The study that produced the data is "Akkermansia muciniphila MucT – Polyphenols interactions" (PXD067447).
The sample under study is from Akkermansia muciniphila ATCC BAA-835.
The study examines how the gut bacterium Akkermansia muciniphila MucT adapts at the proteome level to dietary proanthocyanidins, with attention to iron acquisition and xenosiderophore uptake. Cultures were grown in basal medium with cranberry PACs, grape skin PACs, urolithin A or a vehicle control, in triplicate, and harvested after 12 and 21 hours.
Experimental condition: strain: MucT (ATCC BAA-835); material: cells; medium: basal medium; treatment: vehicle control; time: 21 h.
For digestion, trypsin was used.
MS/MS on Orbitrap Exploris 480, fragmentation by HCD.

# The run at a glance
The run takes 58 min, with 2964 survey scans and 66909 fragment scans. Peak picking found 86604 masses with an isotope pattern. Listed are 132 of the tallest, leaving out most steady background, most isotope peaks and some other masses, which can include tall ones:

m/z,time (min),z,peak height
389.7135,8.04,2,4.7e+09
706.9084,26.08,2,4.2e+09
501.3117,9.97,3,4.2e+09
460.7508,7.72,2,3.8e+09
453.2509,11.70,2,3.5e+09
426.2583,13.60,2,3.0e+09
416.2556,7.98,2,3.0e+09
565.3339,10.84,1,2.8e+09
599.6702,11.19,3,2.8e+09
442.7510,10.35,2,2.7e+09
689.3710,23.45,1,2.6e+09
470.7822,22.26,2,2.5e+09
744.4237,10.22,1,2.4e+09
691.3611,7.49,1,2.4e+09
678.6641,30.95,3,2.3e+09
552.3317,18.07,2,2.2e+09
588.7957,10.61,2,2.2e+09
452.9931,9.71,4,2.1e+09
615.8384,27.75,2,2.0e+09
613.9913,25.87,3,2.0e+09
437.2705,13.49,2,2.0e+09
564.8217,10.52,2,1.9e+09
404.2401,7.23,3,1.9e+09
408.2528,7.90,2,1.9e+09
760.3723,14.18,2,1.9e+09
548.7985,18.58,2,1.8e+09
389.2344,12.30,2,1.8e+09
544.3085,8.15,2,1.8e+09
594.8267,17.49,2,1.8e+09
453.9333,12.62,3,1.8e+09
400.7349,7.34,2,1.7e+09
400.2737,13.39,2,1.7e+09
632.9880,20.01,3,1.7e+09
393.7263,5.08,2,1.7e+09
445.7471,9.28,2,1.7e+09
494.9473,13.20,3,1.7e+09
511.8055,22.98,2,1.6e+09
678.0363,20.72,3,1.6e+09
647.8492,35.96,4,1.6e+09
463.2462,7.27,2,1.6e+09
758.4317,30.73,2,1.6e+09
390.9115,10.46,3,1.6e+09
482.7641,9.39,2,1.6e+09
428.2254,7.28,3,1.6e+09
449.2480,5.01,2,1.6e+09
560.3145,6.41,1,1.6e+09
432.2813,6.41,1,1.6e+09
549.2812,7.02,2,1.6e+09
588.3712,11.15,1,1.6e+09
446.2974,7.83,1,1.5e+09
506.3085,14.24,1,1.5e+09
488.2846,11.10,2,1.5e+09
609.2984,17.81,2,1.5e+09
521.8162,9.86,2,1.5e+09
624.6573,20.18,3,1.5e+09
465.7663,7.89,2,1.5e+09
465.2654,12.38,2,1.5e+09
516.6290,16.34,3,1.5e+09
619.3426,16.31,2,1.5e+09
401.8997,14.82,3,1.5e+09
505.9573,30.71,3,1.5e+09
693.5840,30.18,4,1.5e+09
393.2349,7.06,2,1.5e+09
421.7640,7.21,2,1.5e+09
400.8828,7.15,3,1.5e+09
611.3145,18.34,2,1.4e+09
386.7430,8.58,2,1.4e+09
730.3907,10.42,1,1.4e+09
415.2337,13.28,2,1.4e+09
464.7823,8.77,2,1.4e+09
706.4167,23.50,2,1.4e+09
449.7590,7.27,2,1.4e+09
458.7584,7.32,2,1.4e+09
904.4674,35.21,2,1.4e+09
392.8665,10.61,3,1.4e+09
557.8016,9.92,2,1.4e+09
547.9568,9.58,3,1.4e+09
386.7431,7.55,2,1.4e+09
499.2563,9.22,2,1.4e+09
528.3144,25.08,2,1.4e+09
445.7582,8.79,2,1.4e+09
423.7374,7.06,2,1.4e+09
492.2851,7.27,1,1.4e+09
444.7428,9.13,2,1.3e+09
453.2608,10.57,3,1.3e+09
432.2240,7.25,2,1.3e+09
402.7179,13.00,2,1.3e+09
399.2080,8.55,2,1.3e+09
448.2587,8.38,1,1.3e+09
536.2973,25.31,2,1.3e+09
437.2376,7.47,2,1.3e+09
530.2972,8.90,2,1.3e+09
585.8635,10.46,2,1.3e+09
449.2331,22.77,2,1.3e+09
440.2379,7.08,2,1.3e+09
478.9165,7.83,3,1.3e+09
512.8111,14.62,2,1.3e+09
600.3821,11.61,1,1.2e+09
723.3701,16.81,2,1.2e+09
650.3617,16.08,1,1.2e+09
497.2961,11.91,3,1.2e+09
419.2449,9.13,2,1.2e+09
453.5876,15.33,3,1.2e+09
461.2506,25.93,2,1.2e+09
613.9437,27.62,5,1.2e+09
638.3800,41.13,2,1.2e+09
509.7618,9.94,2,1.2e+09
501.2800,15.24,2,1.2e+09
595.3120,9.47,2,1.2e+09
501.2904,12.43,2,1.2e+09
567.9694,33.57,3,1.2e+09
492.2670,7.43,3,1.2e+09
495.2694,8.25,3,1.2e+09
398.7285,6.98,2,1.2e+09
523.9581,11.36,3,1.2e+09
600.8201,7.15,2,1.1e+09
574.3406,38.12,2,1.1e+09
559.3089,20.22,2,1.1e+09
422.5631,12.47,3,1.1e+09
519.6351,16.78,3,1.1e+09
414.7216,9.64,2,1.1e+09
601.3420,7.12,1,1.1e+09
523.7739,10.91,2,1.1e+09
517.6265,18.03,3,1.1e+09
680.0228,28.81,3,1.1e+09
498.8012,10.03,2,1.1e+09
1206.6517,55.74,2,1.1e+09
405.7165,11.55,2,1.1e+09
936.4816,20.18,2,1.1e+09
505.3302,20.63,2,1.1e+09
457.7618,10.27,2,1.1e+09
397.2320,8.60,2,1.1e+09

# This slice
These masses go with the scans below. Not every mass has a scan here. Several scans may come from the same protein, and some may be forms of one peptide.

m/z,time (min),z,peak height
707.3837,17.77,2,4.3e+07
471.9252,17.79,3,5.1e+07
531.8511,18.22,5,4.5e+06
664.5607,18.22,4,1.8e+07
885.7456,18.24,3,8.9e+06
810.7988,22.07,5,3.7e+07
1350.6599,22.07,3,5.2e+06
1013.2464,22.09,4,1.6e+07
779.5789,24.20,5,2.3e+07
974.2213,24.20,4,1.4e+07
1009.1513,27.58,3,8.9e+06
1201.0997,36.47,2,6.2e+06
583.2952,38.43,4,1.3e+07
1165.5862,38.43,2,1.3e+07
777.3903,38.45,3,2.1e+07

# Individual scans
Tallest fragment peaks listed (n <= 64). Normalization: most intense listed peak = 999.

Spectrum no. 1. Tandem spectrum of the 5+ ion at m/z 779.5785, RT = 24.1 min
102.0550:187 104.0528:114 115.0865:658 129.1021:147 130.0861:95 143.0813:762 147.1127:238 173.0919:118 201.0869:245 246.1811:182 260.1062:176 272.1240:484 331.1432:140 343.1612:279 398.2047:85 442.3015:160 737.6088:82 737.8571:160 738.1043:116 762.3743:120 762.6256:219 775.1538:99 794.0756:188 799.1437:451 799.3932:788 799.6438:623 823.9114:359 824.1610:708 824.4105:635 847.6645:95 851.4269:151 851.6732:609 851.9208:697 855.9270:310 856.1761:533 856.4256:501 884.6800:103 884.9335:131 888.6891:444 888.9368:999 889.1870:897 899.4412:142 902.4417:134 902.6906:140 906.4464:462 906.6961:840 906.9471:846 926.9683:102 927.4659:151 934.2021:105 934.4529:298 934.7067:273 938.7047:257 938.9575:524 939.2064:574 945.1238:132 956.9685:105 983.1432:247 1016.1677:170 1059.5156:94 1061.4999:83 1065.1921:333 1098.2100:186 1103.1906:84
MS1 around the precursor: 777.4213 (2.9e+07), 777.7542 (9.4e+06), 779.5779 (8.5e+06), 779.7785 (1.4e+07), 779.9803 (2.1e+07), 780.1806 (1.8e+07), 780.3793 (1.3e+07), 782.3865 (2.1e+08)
First choice: AAEAMQVFVNHNSDQGPNGHGYRREESVEIEPVVK, very likely, 90%
Peak labels:
  147.11 y1
  246.18 y2
  442.30 y4
  794.08 y21^3+
  899.44 y24^3+
  945.12 y25^3+
  983.14 y26^3+
  1016.17 y27^3+
  1065.19 y28^3+
  1098.21 y29^3+
  143.08 b2
  272.12 b3
  343.16 b4
  1061.50 b10
  129.10 y1-H2O
  130.09 y1-NH3
  115.09 a2
  331.14 int(AMQ)
  102.06 imm(E)
  104.05 imm(M)

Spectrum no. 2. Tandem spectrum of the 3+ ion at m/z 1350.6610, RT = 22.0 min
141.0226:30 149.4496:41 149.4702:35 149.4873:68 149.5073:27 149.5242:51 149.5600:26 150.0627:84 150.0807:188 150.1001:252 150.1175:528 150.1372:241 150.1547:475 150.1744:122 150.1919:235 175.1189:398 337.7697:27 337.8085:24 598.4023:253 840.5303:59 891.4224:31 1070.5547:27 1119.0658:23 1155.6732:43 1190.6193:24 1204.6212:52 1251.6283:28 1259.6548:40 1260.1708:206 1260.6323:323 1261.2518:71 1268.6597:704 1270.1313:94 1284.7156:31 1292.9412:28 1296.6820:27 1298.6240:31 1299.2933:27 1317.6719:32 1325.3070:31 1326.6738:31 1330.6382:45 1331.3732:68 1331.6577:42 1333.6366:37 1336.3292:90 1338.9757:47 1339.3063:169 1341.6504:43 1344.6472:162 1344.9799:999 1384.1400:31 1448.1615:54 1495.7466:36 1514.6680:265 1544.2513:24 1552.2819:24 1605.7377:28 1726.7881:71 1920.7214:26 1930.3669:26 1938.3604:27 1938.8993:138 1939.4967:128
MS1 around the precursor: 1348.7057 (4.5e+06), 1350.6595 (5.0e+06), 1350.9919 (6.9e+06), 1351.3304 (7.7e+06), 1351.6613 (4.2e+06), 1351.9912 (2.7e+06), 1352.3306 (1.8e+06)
First choice: AAEAMQVFVNHNSDQGPNGHGYRREESVEIEPVVKR, very likely, 90%
Peak labels:
  175.12 y1
  598.40 y5
  840.53 y7
  1155.67 y10
  1284.72 y11
  1070.55 y18^2+
  1204.62 y21^2+
  1268.66 y22^2+
  1514.67 b14
  1448.16 b26^2+
  1605.74 b29^2+
  1726.79 b31^2+
  1119.07 y19-NH3^2+
  1259.65 y22-H2O^2+
  1344.65 prec-H2O^3+
  1344.98 prec-NH3^3+

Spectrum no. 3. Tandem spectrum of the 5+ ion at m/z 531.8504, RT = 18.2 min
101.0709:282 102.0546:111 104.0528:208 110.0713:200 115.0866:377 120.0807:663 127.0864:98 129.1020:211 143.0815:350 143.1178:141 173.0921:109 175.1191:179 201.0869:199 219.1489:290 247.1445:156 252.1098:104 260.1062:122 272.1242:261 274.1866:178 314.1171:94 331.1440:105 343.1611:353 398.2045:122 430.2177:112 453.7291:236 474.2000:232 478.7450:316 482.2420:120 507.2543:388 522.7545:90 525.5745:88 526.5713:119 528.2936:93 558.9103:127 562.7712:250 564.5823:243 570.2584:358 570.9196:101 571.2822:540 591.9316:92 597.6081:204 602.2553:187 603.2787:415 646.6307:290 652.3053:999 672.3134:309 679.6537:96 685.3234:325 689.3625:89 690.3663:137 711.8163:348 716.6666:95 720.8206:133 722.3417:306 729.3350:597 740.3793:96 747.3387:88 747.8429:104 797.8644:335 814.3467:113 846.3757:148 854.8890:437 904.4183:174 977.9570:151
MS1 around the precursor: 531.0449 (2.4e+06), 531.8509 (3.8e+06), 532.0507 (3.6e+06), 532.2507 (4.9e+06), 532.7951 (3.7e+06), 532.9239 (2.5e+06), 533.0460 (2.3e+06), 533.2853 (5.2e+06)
Against scan 1, the neutral mass is about 1238.64 Da lighter. Shared peaks include that scan's b2, b3 and b4. Shifted by that mass, divided by the ion's charge: that scan's y26^3+ to 570.26 (y15^3+ here), y27^3+ to 603.28 (y16^3+ here), y28^3+ to 652.31 (y17^3+ here), y29^3+ to 685.32 (y18^3+ here).
First choice: AAEAMQVFVNHNSDQGPNGHGYRR, near certain, 99%
Peak labels:
  175.12 y1
  430.22 y7^2+
  478.75 y8^2+
  507.25 y9^2+
  571.28 y10^2+
  672.31 y12^2+
  729.34 y13^2+
  797.86 y14^2+
  854.89 y15^2+
  570.26 y15^3+
  904.42 y16^2+
  603.28 y16^3+
  977.96 y17^2+
  652.31 y17^3+
  685.32 y18^3+
  143.08 b2
  272.12 b3
  343.16 b4
  474.20 b5
  602.26 b6
  562.77 y10-NH3^2+
  720.82 y13-NH3^2+
  846.38 y15-NH3^2+
  115.09 a2
  173.09 int(AE-CO)
  201.09 int(AE)
  219.15 int(VF-CO)
  247.14 int(VF)
  252.11 int(NH)
  260.11 int(MQ)
  331.14 int(AMQ)
  101.07 imm(Q)
  102.05 imm(E)
  104.05 imm(M)
  110.07 imm(H)
  120.08 imm(F)

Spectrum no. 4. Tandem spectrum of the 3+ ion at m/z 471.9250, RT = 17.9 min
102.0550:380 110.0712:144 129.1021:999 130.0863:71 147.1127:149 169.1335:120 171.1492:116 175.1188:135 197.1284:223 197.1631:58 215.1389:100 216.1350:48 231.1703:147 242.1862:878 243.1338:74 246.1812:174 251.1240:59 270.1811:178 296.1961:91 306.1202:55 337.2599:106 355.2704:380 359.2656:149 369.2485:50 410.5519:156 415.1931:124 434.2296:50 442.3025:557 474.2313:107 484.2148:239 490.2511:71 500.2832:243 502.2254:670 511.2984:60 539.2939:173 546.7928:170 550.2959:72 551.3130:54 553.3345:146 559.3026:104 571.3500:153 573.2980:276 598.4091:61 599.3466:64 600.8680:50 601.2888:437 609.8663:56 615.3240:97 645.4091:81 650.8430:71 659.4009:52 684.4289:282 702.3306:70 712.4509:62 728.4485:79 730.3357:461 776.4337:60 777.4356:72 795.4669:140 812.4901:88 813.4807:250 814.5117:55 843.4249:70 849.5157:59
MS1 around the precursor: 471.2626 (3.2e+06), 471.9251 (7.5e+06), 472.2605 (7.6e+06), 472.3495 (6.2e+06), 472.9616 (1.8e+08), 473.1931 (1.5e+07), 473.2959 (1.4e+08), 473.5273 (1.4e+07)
Relative to scan 1, this peptide measures about 2480.10 Da lighter. Shared peaks include scan 1's y1, y2 and y4.
First choice: REESVEIEPVVK, near certain, 99%
Peak labels:
  147.11 y1
  246.18 y2
  442.30 y4
  571.35 y5
  684.43 y6
  415.19 b3
  502.23 b4
  601.29 b5
  730.34 b6
  843.42 b7
  129.10 y1-H2O
  130.09 y1-NH3
  553.33 y5-H2O
  795.47 y7-H2O
  484.21 b4-H2O
  474.23 a4
  573.30 a5
  296.20 int(PVV)
  102.06 imm(E)

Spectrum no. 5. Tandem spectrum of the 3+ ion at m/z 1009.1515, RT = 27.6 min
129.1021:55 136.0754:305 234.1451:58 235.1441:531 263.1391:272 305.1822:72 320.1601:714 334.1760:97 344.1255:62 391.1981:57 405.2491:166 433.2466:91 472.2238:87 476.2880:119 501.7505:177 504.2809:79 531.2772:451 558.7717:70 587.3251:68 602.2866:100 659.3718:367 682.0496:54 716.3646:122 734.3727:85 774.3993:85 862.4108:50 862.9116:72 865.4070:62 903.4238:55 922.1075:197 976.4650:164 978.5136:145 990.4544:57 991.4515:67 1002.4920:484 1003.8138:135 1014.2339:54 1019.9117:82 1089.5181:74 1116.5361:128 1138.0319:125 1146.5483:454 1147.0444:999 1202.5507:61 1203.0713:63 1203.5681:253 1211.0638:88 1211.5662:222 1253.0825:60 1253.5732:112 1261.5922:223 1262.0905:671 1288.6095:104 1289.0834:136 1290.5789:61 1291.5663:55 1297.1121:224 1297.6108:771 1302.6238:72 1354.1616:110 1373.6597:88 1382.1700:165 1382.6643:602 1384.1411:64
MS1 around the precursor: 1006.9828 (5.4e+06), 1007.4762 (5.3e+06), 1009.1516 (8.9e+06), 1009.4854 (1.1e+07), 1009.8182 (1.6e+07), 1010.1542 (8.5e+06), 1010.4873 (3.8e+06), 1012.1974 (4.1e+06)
First choice: VYGLATEPGARESMGGFVSNPMDKPEASK, near certain, 99%
Peak labels:
  234.15 y2
  305.18 y3
  531.28 y5
  659.37 y6
  774.40 y7
  1002.49 y9
  501.75 y9^2+
  1116.54 y10
  558.77 y10^2+
  1203.57 y11
  602.29 y11^2+
  1146.55 y22^2+
  1211.06 y23^2+
  1261.59 y24^2+
  1297.11 y25^2+
  1382.17 y27^2+
  263.14 b2
  320.16 b3
  433.25 b4
  504.28 b5
  734.37 b7
  862.41 b17^2+
  129.10 y1-H2O
  1138.03 y22-NH3^2+
  1202.55 y23-NH3^2+
  1253.08 y24-NH3^2+
  587.33 b6-H2O
  716.36 b7-H2O
  903.42 b18-NH3^2+
  235.14 a2
  405.25 a4
  476.29 a5
  334.18 int(YGL)
  344.13 int(PMD)
  391.20 int(GFVS)
  472.22 int(PMDK)
  136.08 imm(Y)
  862.91 b17^2+ isotope
  1147.04 y22^2+ isotope
  1211.57 y23^2+ isotope
  1253.57 y24-NH3^2+ isotope

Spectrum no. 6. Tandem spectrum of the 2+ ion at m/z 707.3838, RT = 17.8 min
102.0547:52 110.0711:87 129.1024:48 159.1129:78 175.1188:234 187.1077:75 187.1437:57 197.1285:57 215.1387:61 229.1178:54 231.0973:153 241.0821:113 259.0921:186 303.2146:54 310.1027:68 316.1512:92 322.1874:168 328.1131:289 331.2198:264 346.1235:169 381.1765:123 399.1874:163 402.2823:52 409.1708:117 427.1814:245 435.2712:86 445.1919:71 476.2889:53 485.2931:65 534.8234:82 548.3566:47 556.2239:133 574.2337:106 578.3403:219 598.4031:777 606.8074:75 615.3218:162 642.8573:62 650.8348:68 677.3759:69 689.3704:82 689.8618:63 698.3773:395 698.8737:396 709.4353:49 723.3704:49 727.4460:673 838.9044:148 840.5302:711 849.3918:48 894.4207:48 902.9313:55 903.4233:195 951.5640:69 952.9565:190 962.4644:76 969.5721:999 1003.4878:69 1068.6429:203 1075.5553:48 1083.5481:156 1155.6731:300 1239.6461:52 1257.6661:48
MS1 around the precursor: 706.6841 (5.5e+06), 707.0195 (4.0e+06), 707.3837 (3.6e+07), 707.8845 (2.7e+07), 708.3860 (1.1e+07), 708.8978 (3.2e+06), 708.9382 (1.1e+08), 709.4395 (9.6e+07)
Compared with scan 2, this peptide measures about 2636.21 Da lighter. Recurring here: scan 2's y1, y5, y7 and y10.
First choice: EESVEIEPVVKR, near certain, 99%
Peak labels:
  175.12 y1
  303.21 y2
  402.28 y3
  598.40 y5
  727.45 y6
  840.53 y7
  969.57 y8
  485.29 y8^2+
  1068.64 y9
  534.82 y9^2+
  1155.67 y10
  578.34 y10^2+
  642.86 y11^2+
  259.09 b2
  346.12 b3
  445.19 b4
  574.23 b5
  1239.65 b11
  709.44 y6-H2O
  951.56 y8-H2O
  476.29 y8-H2O^2+
  241.08 b2-H2O
  328.11 b3-H2O
  427.18 b4-H2O
  556.22 b5-H2O
  102.05 a1
  231.10 a2
  698.38 prec-H2O^2+
  698.87 prec-NH3^2+
  159.11 int(SV-CO)
  187.11 int(SV)
  197.13 int(PV)
  229.12 int(VE)
  316.15 int(ESV)

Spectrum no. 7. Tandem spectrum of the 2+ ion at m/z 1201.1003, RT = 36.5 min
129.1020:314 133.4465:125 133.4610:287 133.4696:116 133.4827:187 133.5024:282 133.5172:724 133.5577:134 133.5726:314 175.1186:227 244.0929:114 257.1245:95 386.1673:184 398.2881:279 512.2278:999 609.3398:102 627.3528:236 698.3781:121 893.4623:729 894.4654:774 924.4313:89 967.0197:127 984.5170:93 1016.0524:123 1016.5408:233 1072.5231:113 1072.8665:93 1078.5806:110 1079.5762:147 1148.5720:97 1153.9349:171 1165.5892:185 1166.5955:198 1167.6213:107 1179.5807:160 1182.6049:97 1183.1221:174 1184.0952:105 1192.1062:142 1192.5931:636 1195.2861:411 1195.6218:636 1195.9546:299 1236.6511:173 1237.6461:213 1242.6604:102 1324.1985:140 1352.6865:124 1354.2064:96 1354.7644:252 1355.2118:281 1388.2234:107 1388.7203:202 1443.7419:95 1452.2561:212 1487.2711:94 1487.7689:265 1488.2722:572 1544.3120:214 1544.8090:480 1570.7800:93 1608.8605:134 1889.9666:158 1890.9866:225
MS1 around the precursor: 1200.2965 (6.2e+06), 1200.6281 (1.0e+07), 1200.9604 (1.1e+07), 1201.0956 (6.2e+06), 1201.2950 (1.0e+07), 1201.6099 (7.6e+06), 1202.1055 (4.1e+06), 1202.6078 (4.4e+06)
First choice: IKRPSYVWWNFPVTDYC(pam)R, long shot, 25%
Peak labels:
  175.12 y1
  512.23 y3
  924.43 y7
  398.29 b3
  1889.97 b15
  1192.59 prec-NH3^2+

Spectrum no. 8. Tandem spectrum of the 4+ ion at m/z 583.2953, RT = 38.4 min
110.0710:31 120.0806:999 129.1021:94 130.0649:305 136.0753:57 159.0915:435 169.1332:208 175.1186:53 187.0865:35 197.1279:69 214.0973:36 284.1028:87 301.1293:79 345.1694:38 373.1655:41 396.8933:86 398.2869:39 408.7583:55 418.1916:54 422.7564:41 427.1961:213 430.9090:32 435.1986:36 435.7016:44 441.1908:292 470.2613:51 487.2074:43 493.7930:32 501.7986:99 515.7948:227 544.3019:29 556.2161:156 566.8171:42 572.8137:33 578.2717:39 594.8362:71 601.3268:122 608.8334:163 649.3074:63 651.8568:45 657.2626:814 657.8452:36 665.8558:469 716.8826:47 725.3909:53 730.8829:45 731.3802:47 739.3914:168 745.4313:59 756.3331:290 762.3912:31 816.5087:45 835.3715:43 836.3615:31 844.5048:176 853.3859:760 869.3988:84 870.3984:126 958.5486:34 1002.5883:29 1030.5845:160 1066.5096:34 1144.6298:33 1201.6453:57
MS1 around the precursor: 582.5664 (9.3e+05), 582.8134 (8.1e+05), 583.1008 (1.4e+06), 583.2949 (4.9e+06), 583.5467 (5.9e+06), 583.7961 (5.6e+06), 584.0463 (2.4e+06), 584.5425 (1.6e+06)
First choice: IKRPSYVWWNFPVTDYCR, near certain, 99%
Peak labels:
  175.12 y1
  441.19 y3
  556.22 y4
  657.26 y5
  756.33 y6
  853.39 y7
  427.20 y7^2+
  398.29 b3
  745.43 b6
  844.50 b7
  422.76 b7^2+
  1030.58 b8
  515.79 b8^2+
  608.83 b9^2+
  665.86 b10^2+
  739.39 b11^2+
  835.37 y7-H2O
  836.36 y7-NH3
  418.19 y7-H2O^2+
  730.88 b11-NH3^2+
  816.51 a7
  1002.59 a8
  169.13 int(PV-CO)
  197.13 int(PV)
  301.13 int(WN)
  345.17 int(WW-CO)
  373.17 int(WW)
  487.21 int(WWN)
  120.08 imm(F)
  136.08 imm(Y)
  159.09 imm(W)
  731.38 b11-NH3^2+ isotope

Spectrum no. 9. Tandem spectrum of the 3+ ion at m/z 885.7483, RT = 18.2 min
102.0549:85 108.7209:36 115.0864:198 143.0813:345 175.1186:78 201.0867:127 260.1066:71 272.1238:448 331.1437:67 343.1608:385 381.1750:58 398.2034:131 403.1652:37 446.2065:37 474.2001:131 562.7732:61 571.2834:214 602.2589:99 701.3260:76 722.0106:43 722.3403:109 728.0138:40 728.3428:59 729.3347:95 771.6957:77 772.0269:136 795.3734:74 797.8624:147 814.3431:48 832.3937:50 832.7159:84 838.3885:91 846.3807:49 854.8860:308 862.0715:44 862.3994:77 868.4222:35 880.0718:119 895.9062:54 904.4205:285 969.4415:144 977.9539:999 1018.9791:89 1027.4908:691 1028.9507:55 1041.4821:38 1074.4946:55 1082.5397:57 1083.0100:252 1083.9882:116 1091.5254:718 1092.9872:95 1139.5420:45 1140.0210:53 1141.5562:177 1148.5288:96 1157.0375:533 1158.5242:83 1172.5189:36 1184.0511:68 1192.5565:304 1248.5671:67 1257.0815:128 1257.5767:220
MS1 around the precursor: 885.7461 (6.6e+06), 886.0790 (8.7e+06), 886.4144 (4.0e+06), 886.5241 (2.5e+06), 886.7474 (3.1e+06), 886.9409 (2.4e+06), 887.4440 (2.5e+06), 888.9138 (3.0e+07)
Same neutral mass as scan 3, at another charge and at about the same time. Recurring here: scan 3's b6, y1, y10^2+, y13^2+, y14^2+, y15^2+, y16^2+ and y17^2+.
First choice: AAEAMQVFVNHNSDQGPNGHGYRR, near certain, 99%
Peak labels:
  175.12 y1
  1141.56 y10
  571.28 y10^2+
  729.33 y13^2+
  797.86 y14^2+
  854.89 y15^2+
  904.42 y16^2+
  977.95 y17^2+
  1027.49 y18^2+
  1091.53 y19^2+
  1157.04 y20^2+
  1192.56 y21^2+
  795.37 y21^3+
  1257.08 y22^2+
  838.39 y22^3+
  862.07 y23^3+
  143.08 b2
  272.12 b3
  343.16 b4
  474.20 b5
  602.26 b6
  701.33 b7
  562.77 y10-NH3^2+
  895.91 y16-NH3^2+
  969.44 y17-NH3^2+
  1018.98 y18-NH3^2+
  1083.01 y19-NH3^2+
  1148.53 y20-NH3^2+
  1184.05 y21-NH3^2+
  1248.57 y22-NH3^2+
  115.09 a2
  446.21 a5
  880.07 prec-NH3^3+
  201.09 int(AE)
  260.11 int(MQ)
  331.14 int(AMQ)
  403.17 int(AEAM)
  102.05 imm(E)
  862.40 y23^3+ isotope
  1257.58 y22^2+ isotope

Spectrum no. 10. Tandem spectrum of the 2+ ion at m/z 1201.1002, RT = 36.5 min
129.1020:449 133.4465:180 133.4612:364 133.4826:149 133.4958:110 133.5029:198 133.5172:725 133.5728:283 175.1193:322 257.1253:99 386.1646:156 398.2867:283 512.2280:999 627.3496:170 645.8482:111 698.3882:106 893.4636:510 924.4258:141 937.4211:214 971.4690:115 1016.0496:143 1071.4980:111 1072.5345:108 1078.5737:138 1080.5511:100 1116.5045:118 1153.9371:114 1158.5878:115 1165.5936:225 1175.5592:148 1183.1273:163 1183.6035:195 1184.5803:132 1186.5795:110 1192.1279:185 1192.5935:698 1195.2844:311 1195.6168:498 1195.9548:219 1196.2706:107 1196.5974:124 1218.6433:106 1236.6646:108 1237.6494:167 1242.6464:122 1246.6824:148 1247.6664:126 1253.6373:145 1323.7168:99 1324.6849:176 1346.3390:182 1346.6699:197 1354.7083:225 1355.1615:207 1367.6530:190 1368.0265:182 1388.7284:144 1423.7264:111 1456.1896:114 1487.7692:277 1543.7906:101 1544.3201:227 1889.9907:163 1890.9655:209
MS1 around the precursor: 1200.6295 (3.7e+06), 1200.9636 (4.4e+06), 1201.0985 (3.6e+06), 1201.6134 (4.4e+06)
First choice: IKRPSYVWWNFPVTDYC(pam)R, toss-up, 40%
Peak labels:
  175.12 y1
  512.23 y3
  924.43 y7
  1071.50 y8
  398.29 b3
  1889.99 b15
  1192.59 prec-NH3^2+

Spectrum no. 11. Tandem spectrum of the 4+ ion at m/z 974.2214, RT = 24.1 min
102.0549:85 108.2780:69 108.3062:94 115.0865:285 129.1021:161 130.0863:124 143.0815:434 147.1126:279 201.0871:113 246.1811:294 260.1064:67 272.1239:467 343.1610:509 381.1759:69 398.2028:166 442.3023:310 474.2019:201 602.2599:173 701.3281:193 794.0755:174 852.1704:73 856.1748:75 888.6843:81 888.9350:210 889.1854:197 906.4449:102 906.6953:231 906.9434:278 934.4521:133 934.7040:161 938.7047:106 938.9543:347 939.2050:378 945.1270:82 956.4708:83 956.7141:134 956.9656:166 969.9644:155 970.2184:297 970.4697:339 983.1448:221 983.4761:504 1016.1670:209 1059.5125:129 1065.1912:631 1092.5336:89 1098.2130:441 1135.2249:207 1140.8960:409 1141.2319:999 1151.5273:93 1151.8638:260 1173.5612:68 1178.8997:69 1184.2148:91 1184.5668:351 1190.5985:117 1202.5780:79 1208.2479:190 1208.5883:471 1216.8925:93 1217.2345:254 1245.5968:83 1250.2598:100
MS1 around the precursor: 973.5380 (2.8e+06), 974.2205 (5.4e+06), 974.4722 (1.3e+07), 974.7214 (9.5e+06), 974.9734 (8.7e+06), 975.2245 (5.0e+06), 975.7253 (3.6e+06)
The same neutral mass as scan 1, in a different charge state and at about the same time. Shared peaks include scan 1's y2, y4, y21^3+, y25^3+, y26^3+, y27^3+, y28^3+ and y29^3+.
First choice: AAEAMQVFVNHNSDQGPNGHGYRREESVEIEPVVK, very likely, 90%
Peak labels:
  147.11 y1
  246.18 y2
  442.30 y4
  1190.60 y21^2+
  794.08 y21^3+
  945.13 y25^3+
  983.14 y26^3+
  1016.17 y27^3+
  1065.19 y28^3+
  1098.21 y29^3+
  1140.90 y30^3+
  1184.57 y31^3+
  1208.25 y32^3+
  906.44 y32^4+
  938.70 y33^4+
  143.08 b2
  272.12 b3
  343.16 b4
  474.20 b5
  602.26 b6
  701.33 b7
  1151.53 b31^3+
  1216.89 b33^3+
  129.10 y1-H2O
  130.09 y1-NH3
  115.09 a2
  969.96 prec-NH3^4+
  201.09 int(AE)
  260.11 int(MQ)
  102.05 imm(E)
  906.70 y32^4+ isotope
  906.94 y32^4+ 2nd isotope
  938.95 y33^4+ isotope
  939.21 y33^4+ 2nd isotope
  970.22 prec-NH3^4+ isotope
  970.47 prec-NH3^4+ 2nd isotope
  983.48 y26^3+ isotope
  1141.23 y30^3+ isotope
  1151.86 b31^3+ isotope
  1208.59 y32^3+ isotope
  1217.23 b33^3+ isotope

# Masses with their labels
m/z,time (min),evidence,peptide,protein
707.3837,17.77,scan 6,EESVEIEPVVKR,Hyalurononglucosaminidase (B2ULA9)
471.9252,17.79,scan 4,REESVEIEPVVK,Hyalurononglucosaminidase (B2ULA9)
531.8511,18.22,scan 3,AAEAMQVFVNHNSDQGPNGHGYRR,Hyalurononglucosaminidase (B2ULA9)
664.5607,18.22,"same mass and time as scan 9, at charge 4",AAEAMQVFVNHNSDQGPNGHGYRR,Hyalurononglucosaminidase (B2ULA9)
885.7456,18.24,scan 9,AAEAMQVFVNHNSDQGPNGHGYRR,Hyalurononglucosaminidase (B2ULA9)
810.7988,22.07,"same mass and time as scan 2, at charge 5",AAEAMQVFVNHNSDQGPNGHGYRREESVEIEPVVKR,Hyalurononglucosaminidase (B2ULA9)
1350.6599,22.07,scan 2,AAEAMQVFVNHNSDQGPNGHGYRREESVEIEPVVKR,Hyalurononglucosaminidase (B2ULA9)
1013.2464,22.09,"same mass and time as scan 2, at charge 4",AAEAMQVFVNHNSDQGPNGHGYRREESVEIEPVVKR,Hyalurononglucosaminidase (B2ULA9)
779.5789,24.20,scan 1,AAEAMQVFVNHNSDQGPNGHGYRREESVEIEPVVK,Hyalurononglucosaminidase (B2ULA9)
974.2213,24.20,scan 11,AAEAMQVFVNHNSDQGPNGHGYRREESVEIEPVVK,Hyalurononglucosaminidase (B2ULA9)
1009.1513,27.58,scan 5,VYGLATEPGARESMGGFVSNPMDKPEASK,Hyalurononglucosaminidase (B2ULA9)
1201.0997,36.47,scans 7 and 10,IKRPSYVWWNFPVTDYC(pam)R (only a guess),"Hyalurononglucosaminidase (B2ULA9), if the peptide is right"
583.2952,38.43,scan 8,IKRPSYVWWNFPVTDYCR,Hyalurononglucosaminidase (B2ULA9)
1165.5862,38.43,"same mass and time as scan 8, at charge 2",IKRPSYVWWNFPVTDYCR,Hyalurononglucosaminidase (B2ULA9)
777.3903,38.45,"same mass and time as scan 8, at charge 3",IKRPSYVWWNFPVTDYCR,Hyalurononglucosaminidase (B2ULA9)

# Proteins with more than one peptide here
- Scans 1, 2, 3, 4, 5, 6, 8, 9 and 11: 7 peptides of Hyalurononglucosaminidase (Amuc_0052, B2ULA9). These scans cover residues 329-346, 354-382 and 415-450 of its 953 residues. Scans 7 and 10 may belong here too.